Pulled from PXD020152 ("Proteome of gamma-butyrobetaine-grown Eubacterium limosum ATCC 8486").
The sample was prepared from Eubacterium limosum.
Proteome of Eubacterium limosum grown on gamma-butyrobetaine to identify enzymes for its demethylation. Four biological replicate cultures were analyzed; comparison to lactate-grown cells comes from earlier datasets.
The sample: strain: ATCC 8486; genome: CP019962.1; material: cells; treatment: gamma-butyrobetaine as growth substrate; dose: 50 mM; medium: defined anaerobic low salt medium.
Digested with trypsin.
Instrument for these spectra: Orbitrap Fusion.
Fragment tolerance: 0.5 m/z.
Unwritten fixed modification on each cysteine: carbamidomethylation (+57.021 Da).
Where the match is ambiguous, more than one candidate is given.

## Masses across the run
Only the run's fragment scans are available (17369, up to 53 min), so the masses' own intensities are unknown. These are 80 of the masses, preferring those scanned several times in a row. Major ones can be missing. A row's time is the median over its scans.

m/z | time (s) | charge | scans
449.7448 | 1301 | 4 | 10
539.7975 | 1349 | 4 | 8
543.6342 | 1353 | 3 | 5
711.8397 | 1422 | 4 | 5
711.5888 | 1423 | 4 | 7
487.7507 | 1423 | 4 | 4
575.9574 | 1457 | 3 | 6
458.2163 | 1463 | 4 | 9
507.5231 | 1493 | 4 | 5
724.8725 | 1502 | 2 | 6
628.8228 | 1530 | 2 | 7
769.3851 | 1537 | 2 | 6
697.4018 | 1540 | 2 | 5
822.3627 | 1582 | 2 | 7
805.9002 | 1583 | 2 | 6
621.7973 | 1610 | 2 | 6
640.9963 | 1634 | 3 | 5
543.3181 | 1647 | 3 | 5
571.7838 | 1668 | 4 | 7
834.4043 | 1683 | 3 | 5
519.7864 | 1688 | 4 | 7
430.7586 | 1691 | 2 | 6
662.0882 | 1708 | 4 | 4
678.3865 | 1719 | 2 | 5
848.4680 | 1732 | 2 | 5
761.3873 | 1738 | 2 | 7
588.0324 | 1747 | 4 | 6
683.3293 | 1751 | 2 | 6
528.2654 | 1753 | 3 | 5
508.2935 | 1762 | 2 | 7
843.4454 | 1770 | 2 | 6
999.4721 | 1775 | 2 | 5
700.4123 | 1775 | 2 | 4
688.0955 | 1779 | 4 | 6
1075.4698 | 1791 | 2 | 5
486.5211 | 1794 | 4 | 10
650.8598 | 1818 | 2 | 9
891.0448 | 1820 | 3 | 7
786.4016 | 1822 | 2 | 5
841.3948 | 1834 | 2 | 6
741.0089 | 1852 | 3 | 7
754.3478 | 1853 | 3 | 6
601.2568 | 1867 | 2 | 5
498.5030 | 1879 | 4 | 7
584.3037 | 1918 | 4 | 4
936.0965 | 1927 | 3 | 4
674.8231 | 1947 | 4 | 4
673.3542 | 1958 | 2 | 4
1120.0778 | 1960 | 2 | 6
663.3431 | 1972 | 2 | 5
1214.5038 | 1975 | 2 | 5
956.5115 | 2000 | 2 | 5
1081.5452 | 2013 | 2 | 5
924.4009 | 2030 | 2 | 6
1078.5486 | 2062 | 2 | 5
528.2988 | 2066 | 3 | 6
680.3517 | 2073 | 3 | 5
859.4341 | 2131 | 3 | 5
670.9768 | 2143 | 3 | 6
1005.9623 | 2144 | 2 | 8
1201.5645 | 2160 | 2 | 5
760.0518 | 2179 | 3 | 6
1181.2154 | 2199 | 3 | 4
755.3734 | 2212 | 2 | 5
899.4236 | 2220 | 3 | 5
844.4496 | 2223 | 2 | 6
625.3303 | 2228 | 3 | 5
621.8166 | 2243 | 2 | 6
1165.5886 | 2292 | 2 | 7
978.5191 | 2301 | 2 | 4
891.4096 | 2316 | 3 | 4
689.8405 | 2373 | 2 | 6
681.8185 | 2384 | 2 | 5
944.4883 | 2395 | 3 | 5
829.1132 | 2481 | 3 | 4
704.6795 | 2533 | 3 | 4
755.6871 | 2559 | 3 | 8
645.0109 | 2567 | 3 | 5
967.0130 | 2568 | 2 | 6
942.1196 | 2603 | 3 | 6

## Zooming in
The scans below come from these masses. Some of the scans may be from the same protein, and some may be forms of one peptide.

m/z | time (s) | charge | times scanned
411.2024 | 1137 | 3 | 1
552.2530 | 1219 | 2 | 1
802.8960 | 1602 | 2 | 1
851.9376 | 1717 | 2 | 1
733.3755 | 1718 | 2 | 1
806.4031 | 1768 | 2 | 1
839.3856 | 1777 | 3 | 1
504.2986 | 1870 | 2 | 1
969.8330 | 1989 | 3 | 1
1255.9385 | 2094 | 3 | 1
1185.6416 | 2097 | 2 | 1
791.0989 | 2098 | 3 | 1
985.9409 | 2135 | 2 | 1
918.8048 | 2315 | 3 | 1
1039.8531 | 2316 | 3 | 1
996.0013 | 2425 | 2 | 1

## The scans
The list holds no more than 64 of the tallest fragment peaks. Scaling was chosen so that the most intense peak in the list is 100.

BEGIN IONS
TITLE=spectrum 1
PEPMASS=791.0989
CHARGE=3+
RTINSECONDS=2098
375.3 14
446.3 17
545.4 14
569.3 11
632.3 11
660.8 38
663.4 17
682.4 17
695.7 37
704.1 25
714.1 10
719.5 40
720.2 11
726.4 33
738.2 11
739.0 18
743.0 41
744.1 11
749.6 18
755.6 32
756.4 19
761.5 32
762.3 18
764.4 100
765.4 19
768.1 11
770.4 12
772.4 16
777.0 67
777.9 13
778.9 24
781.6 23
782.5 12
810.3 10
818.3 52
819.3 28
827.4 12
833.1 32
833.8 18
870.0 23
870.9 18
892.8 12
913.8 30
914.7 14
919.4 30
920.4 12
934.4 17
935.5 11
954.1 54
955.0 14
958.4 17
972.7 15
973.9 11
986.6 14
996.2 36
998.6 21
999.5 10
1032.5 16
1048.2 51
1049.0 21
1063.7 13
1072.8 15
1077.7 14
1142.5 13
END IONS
Likeliest peptide: LIEAAALQIQESALTGESVAVEK at M+1 99%
Peak annotations:
375.3,y3
446.3,y4
545.4,y5
569.3,b6
632.3,y6
660.8,y13++ or b13-H2O++
682.4,b7
726.4,b14++
761.5,y7
777.0,b15++
810.3,b8
818.3,y8
819.3,y8 13C
870.0,b17++
919.4,y9
920.4,y9 13C
954.1,b19-H2O++
972.7,y19++
998.6,b20++
1032.5,y10
1048.2,b21++
1072.8,y21++

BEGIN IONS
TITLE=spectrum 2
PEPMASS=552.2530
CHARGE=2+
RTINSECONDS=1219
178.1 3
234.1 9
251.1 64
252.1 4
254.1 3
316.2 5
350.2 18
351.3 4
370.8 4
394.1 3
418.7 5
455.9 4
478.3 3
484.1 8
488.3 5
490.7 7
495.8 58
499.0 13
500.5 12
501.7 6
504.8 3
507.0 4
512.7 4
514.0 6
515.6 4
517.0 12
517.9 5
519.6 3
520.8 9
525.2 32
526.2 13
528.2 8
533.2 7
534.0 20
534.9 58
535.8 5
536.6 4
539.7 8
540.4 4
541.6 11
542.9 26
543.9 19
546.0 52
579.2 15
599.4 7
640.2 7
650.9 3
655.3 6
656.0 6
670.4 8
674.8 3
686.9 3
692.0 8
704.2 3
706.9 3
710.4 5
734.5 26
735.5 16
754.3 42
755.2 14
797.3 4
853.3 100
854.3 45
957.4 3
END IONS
Likeliest peptide: LHVNDMSCK 99%
Peak annotations:
234.1,b2-NH3
251.1,b2
350.2,b3
351.3,b3 13C
394.1,y3
495.8,y8++
525.2,y4
526.2,y4 13C
579.2,b5
640.2,y5
710.4,b6
754.3,y6
755.2,y6 13C
797.3,b7
853.3,y7
854.3,y7 13C
957.4,b8

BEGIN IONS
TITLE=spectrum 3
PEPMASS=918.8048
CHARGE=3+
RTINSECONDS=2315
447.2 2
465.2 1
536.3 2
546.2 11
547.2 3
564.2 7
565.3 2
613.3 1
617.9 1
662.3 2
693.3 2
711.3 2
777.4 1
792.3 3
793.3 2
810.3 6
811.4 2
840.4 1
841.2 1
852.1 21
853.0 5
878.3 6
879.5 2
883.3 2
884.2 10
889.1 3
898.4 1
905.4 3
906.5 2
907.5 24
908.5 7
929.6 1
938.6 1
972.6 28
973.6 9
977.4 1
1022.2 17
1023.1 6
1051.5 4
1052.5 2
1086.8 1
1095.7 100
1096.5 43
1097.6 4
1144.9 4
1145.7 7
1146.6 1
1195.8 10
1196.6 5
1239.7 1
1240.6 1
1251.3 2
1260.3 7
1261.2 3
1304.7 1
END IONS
Likeliest peptide: not identified

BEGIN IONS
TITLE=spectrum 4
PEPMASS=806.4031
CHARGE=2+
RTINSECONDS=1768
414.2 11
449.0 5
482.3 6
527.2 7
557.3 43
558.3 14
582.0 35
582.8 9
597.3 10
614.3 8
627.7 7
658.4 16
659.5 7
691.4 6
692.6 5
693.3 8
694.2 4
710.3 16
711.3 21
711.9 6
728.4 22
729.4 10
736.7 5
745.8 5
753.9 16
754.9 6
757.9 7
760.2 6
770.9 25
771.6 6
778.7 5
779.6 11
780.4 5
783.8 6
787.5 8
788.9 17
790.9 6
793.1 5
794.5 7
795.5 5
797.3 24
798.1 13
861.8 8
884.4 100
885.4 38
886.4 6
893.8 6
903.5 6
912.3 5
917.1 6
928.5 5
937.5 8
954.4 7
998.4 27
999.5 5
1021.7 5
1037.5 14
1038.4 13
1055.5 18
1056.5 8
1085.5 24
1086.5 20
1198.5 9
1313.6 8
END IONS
Likeliest peptide: NLADLSNPETPLGDR 99%
Peak annotations:
414.2,b4
527.2,b5
557.3,y5
558.3,y5 13C
597.3,b6-NH3
614.3,b6
658.4,y6
659.5,y6 13C
710.3,b7-H2O
711.3,b7-NH3
728.4,b7
729.4,b7 13C
787.5,y7
797.3,precursor-H2O++
884.4,y8
885.4,y8 13C
937.5,b9-NH3
954.4,b9
998.4,y9
999.5,y9 13C
1037.5,b10-H2O
1055.5,b10
1056.5,b10 13C
1085.5,y10
1086.5,y10 13C
1198.5,y11
1313.6,y12

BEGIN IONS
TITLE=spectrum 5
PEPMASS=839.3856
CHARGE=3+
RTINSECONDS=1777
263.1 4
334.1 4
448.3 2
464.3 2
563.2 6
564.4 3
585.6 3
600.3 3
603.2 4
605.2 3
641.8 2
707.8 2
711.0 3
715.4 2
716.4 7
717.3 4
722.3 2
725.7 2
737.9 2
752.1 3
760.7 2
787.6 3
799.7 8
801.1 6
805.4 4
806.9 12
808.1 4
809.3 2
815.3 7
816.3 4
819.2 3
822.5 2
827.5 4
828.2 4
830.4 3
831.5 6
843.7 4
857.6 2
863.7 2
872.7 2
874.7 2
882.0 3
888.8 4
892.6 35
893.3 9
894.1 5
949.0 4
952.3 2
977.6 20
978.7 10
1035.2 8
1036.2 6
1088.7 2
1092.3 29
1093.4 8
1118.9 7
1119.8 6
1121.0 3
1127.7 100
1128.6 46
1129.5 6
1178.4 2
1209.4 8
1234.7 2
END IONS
Likeliest peptide: VYANDGIVSAEDIKDDGFTDSER 99%
Peak annotations:
263.1,b2
334.1,b3
448.3,b4
563.2,b5
603.2,b6-NH3
641.8,y11++
716.4,b7-NH3
717.3,b7-NH3 13C
799.7,y14++
882.0,b17++
892.6,y16++
949.0,y17++
977.6,y18++
1035.2,y19++
1092.3,y20++
1127.7,y21++
1209.4,y22++
1234.7,b12

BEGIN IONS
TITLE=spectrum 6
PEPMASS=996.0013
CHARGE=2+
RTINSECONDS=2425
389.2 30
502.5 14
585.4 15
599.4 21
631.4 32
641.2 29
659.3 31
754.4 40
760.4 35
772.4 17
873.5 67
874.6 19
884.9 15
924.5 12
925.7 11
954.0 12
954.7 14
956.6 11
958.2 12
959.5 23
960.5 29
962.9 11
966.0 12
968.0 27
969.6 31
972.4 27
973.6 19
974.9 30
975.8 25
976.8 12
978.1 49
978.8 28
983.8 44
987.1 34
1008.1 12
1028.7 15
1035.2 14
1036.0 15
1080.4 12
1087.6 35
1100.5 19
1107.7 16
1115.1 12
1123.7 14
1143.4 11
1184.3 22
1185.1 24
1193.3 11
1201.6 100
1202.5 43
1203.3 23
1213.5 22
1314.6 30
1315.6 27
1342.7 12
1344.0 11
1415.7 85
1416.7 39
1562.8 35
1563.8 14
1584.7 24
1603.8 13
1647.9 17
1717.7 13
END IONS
Likeliest peptide: EEGLFTINDVLEEINQK 99%
Peak annotations:
389.2,y3
631.4,y5
659.3,b6-H2O
760.4,y6
772.4,b7-H2O
873.5,y7
874.6,y7 13C
972.4,y8
987.1,precursor-H2O++
1087.6,y9
1100.5,b10-H2O
1201.6,y10
1202.5,y10 13C
1314.6,y11
1315.6,y11 13C
1342.7,b12-H2O
1415.7,y12
1416.7,y12 13C
1562.8,y13
1563.8,y13 13C
1584.7,b14-H2O

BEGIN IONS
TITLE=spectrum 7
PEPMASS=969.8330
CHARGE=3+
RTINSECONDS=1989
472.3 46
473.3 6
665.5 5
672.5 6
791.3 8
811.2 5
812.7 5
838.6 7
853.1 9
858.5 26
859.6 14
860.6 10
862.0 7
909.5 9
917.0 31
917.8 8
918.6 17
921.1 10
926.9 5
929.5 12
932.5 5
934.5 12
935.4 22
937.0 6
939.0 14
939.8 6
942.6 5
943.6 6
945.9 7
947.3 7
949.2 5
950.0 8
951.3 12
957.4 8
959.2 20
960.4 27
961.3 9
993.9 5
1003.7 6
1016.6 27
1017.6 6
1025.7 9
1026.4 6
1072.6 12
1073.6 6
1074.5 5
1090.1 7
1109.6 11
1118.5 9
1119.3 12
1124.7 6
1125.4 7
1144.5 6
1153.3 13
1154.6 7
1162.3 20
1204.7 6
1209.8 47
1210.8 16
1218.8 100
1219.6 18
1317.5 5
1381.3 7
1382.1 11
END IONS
Likeliest peptide: IPVDGEIISGHSSVDESLLTGESIPVEK 90%
Peak annotations:
472.3,y4
473.3,y4 13C
672.5,y6
853.1,b17-H2O++
858.5,y8
859.6,y8 13C
862.0,b17++
909.5,b18-H2O++
918.6,b18++
1016.6,b20-H2O++
1025.7,b20++
1072.6,y10
1073.6,y10 13C
1109.6,b22-H2O++
1118.5,b11 or b22++
1153.3,b23-H2O++
1162.3,b23++
1209.8,b24-H2O++
1218.8,b24++
1381.3,b27++

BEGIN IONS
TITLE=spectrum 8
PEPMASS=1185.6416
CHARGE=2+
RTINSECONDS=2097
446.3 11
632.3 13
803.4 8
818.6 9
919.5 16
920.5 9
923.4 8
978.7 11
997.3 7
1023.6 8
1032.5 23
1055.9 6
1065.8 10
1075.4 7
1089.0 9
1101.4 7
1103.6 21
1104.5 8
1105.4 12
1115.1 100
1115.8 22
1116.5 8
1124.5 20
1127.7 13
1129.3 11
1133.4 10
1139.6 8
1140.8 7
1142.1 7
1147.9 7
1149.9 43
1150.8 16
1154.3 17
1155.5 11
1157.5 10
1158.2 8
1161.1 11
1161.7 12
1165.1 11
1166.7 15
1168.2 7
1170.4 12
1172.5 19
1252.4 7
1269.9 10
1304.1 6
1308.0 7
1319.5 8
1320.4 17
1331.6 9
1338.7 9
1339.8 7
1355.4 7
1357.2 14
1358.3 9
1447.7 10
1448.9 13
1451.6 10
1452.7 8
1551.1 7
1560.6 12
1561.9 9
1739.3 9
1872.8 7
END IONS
Likeliest peptide: LIEAAALQIQESALTGESVAVEK 99%
Peak annotations:
446.3,y4
632.3,y6
818.6,y8
919.5,y9
920.5,y9 13C
923.4,b9
1023.6,a10
1032.5,y10
1103.6,y11
1104.5,y11 13C
1129.3,y22++
1172.5,y12-H2O
1319.5,y13
1338.7,b13
1339.8,b13 13C
1447.7,y14
1560.6,y15
1872.8,y18

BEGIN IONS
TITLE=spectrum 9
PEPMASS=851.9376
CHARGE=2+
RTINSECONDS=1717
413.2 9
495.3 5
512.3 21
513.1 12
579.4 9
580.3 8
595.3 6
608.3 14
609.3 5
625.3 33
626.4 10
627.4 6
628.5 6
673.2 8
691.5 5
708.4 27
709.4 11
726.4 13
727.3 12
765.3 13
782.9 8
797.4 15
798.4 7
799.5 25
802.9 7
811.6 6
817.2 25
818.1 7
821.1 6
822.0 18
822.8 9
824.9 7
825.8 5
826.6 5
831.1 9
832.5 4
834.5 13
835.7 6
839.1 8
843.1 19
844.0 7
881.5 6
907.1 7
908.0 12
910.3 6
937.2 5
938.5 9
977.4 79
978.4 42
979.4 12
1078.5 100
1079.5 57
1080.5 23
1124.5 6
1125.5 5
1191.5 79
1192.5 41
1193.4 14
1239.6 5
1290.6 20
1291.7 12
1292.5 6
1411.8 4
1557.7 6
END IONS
Likeliest peptide: VGQQVITPDGEGEVFK 99%
Peak annotations:
413.2,b4
495.3,b5-NH3
512.3,b5
579.4,y5
608.3,b6-NH3
609.3,b6-NH3 13C
625.3,b6
626.4,b6 13C
708.4,b7-H2O or y6
726.4,b7
765.3,y7
843.1,precursor-H2O++
938.5,b9
977.4,y9
978.4,y9 13C
1078.5,y10
1079.5,y10 13C
1124.5,b11
1125.5,b11 13C
1191.5,y11
1192.5,y11 13C
1290.6,y12
1291.7,y12 13C

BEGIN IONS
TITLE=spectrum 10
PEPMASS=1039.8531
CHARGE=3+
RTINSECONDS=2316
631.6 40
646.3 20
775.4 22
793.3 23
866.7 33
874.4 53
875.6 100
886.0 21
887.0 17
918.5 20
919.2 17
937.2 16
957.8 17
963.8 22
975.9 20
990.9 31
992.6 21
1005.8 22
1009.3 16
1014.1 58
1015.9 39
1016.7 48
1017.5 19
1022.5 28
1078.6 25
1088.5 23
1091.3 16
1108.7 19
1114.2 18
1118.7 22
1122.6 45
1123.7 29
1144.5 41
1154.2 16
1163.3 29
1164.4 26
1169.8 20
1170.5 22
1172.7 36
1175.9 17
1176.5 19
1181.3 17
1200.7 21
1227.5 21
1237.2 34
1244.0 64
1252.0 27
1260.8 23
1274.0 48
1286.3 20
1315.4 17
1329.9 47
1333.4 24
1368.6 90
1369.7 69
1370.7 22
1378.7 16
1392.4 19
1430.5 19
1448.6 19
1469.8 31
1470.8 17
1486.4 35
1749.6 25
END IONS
Likeliest peptide: EGDEAYKPQSGGNPAFTPALAAAVEVSEALK 99%
Peak annotations:
646.3,y6
775.4,y7
793.3,b7
874.4,y8
875.6,b17++
1015.9,b20++
1016.7,y10
1122.6,b23++
1144.5,b11-H2O
1154.2,y24-H2O++
1163.3,y24++ or b24-H2O++
1200.7,y12
1227.5,y25++ or b25-H2O++
1286.3,b26++
1329.9,b27++
1333.4,b13
1368.6,y14
1369.7,y14 13C
1430.5,b14
1469.8,y15
1470.8,y15 13C
1486.4,b30++
1749.6,b17

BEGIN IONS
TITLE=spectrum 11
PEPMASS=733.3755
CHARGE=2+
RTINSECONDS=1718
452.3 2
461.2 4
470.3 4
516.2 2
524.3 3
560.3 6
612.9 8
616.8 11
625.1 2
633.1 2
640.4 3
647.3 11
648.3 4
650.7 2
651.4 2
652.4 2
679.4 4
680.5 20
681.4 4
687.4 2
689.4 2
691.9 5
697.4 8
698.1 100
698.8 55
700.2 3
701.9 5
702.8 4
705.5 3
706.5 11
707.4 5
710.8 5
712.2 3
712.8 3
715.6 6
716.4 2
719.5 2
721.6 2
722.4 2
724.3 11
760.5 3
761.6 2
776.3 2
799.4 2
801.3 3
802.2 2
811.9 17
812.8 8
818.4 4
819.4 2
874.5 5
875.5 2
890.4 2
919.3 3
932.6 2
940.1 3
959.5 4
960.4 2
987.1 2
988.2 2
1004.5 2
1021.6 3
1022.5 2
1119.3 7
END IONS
Likeliest peptide: ISDQFNISVNTAR at M+1 70%; else ISDQ(deam)FNISVNTAR 5%
Peak annotations, taking the likeliest candidate:
461.2,y4
560.3,y5
647.3,y6
648.3,y6 13C
760.5,y7
761.6,y7 13C
801.3,b7-NH3
818.4,b7
819.4,b7 13C
874.5,y8
875.5,y8 13C
1021.6,y9
1022.5,y9 13C

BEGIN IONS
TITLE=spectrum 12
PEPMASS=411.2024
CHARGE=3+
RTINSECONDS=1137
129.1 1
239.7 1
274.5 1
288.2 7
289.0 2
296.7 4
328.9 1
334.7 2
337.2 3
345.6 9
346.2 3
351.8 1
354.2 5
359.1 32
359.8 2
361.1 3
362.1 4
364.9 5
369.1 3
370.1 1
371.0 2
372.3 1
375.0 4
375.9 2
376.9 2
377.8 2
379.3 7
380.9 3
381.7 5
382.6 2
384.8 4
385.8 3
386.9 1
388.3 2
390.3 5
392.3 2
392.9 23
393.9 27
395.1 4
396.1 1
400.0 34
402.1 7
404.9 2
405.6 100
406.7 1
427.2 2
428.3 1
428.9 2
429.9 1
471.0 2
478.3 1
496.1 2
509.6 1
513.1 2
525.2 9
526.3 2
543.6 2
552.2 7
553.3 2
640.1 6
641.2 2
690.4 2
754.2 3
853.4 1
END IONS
Against scan 2, this peptide measures about 128.09 Da heavier. The peaks in common include that scan's y3, y4, y5 and y6. Shifted by that mass: that scan's b2 to 379.3 (b3 here).
Likeliest peptide: KLHVNDMSCK 99%
Peak annotations:
296.7,b5++
345.6,b6-H2O++ or b6-NH3++
354.2,b6++
361.1,b3-H2O
362.1,b3-NH3
379.3,b3
393.9,y3
395.1,y3 13C
427.2,y7++
525.2,y4
526.3,y4 13C
552.2,y9++
640.1,y5
641.2,y5 13C
754.2,y6

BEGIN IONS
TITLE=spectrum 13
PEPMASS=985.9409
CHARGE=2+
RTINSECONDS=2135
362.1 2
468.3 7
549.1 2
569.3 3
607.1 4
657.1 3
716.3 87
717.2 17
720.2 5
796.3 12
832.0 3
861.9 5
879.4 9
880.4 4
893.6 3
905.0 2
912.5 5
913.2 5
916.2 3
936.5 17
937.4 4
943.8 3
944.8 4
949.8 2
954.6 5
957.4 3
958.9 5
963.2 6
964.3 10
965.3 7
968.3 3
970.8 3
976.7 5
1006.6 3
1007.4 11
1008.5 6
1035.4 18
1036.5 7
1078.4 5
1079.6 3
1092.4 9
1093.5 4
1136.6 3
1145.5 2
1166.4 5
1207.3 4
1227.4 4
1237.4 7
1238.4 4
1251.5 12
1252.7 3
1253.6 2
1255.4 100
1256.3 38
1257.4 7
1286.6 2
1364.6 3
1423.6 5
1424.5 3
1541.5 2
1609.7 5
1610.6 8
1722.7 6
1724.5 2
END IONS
Likeliest peptide: M(ox)LCDALDEAGYPASVITE 99%
Peak annotations:
362.1,y3
607.1,b5
716.3,y7
717.2,y7 13C
720.2,b6
879.4,y8
880.4,y8 13C
936.5,y9
937.4,y9 13C
964.3,b8
965.3,b8 13C
1007.4,y10
1008.5,y10 13C
1035.4,b9
1036.5,b9 13C
1092.4,b10
1093.5,b10 13C
1136.6,y11
1237.4,b11-H2O
1238.4,b11-H2O 13C
1251.5,y12
1252.7,y12 13C
1255.4,b11
1256.3,b11 13C
1364.6,y13
1423.6,b13
1424.5,b13 13C
1609.7,b15
1722.7,b16

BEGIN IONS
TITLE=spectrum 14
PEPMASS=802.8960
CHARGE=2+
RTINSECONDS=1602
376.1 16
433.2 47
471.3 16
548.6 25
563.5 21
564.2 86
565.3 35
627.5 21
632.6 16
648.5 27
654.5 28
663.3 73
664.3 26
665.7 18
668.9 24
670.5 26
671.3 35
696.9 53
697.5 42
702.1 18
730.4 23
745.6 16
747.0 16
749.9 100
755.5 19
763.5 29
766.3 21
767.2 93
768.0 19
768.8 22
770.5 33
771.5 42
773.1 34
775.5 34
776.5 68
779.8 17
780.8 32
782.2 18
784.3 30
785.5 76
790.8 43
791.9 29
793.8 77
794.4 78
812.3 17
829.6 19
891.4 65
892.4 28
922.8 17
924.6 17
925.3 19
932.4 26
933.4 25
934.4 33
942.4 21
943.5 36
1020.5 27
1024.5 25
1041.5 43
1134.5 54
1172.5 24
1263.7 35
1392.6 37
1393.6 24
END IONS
Likeliest peptide: LVEENEDIVMGTQK 99%
Peak annotations:
433.2,y4
471.3,b4
564.2,y5
565.3,y5 13C
663.3,y6
664.3,y6 13C
696.9,y12++
776.5,y7
793.8,precursor-H2O++
812.3,b7-NH3
891.4,y8
892.4,y8 13C
942.4,b8
1020.5,y9
1024.5,b9-NH3
1041.5,b9
1134.5,y10
1172.5,b10
1263.7,y11
1392.6,y12
1393.6,y12 13C

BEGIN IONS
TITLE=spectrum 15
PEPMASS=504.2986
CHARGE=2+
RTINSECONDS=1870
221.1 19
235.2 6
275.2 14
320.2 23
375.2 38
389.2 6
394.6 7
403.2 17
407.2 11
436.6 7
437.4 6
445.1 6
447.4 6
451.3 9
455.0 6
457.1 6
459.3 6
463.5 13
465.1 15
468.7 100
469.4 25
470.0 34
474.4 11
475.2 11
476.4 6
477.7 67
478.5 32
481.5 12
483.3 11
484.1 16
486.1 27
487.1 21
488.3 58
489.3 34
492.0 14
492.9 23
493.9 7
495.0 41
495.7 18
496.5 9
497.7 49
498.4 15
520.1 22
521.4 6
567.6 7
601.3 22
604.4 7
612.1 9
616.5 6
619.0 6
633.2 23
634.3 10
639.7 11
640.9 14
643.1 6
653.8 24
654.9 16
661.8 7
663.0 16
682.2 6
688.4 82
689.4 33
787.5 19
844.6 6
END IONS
Likeliest peptide: YGVSLISIR 99%
Peak annotations:
221.1,b2
320.2,b3
375.2,y3
389.2,b4-H2O
407.2,b4
488.3,y4
495.0,precursor-H2O++
520.1,b5
601.3,y5
633.2,b6
634.3,b6 13C
688.4,y6
689.4,y6 13C
787.5,y7
844.6,y8

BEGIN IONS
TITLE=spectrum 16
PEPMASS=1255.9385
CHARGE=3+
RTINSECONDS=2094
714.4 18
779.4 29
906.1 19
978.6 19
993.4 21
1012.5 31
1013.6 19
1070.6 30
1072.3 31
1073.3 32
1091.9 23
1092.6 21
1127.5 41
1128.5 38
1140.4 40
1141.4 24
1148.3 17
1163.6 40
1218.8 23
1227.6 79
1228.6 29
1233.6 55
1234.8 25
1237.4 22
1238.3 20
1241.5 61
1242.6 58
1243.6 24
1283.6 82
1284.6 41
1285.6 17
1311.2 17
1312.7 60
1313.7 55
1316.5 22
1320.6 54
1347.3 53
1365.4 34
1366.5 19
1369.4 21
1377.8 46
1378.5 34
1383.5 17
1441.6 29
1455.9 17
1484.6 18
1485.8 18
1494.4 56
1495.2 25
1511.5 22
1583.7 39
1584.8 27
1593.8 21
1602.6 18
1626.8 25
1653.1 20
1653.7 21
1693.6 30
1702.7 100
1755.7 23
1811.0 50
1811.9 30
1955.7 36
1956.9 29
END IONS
Likeliest peptide: RVEDTLNAIDGVSNVQVSLEDAQATM(ox)DVTDTVTDK 99%
Peak annotations:
714.4,b6
779.4,y7
906.1,b17++
978.6,y18++
993.4,y9
1012.5,b9
1013.6,b9 13C
1070.6,b20++
1091.9,y20++
1127.5,b10
1140.4,y10
1163.6,b22++
1227.6,b23++
1241.5,y11
1242.6,y11 13C
1283.6,b12
1284.6,b12 13C
1311.2,y25-H2O++
1312.7,y12
1320.6,y25++
1377.8,y26++
1484.6,b14
1485.8,b14 13C
1494.4,b28++
1511.5,y14
1583.7,b15
1584.8,b15 13C
1602.6,b30++
1626.8,y15
1653.1,b31++
1702.7,b32++
1755.7,y16
1955.7,y18
1956.9,y18 13C

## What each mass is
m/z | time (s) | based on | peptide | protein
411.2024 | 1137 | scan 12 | KLHVNDMSCK | Copper-exporting P-type ATPase (A0ABT5UM52)
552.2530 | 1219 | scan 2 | LHVNDMSCK | Copper-exporting P-type ATPase (A0ABT5UM52)
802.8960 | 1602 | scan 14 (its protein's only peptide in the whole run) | LVEENEDIVMGTQK | gyrA (rests on one peptide)
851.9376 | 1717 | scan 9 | VGQQVITPDGEGEVFK | Stage 0 sporulation protein (A0AAC9QRZ4)
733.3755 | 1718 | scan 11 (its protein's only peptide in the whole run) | ISDQFNISVNTAR at M+1 (uncertain) | HTH gntR-type domain-containing protein (A0AAC9W3L5), if the peptide is right (rests on one peptide)
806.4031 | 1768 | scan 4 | NLADLSNPETPLGDR | P-type Ca(2+) transporter (A0ABT5UJA2)
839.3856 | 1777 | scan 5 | VYANDGIVSAEDIKDDGFTDSER | P-type Ca(2+) transporter (A0ABT5UJA2)
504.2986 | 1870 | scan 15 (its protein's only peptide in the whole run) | YGVSLISIR | HTH gntR-type domain-containing protein (A0AAC9W3L5) (rests on one peptide)
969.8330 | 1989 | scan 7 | IPVDGEIISGHSSVDESLLTGESIPVEK | Copper-exporting P-type ATPase (A0ABT5UM52)
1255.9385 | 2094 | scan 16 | RVEDTLNAIDGVSNVQVSLEDAQATM(ox)DVTDTVTDK | Copper-exporting P-type ATPase (A0ABT5UM52)
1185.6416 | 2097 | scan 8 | LIEAAALQIQESALTGESVAVEK | P-type Ca(2+) transporter (A0ABT5UJA2)
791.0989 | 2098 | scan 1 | LIEAAALQIQESALTGESVAVEK at M+1 | P-type Ca(2+) transporter (A0ABT5UJA2)
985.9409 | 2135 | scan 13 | M(ox)LCDALDEAGYPASVITE | Copper-exporting P-type ATPase (A0ABT5UM52)
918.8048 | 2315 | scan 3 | unlabelled | -
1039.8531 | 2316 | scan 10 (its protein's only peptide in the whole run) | EGDEAYKPQSGGNPAFTPALAAAVEVSEALK | HesA/MoeB/ThiF family protein (A0ABT5URG5) (rests on one peptide)
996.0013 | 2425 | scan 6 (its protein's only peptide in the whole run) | EEGLFTINDVLEEINQK | Nucleoside triphosphate pyrophosphohydrolase (A0AAC9QTG0) (rests on one peptide)

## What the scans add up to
- Scans 1, 4, 5 and 8: 3 peptides of P-type Ca(2+) transporter (PTZ04_01775, A0ABT5UJA2). These scans cover residues 161-198 and 350-372 of its 895 residues.
- Scans 2, 7, 12, 13 and 16: 5 peptides of Copper-exporting P-type ATPase (PTZ04_07000, A0ABT5UM52). These scans cover residues 280-307, 798-807 and 812-864 of its 864 residues.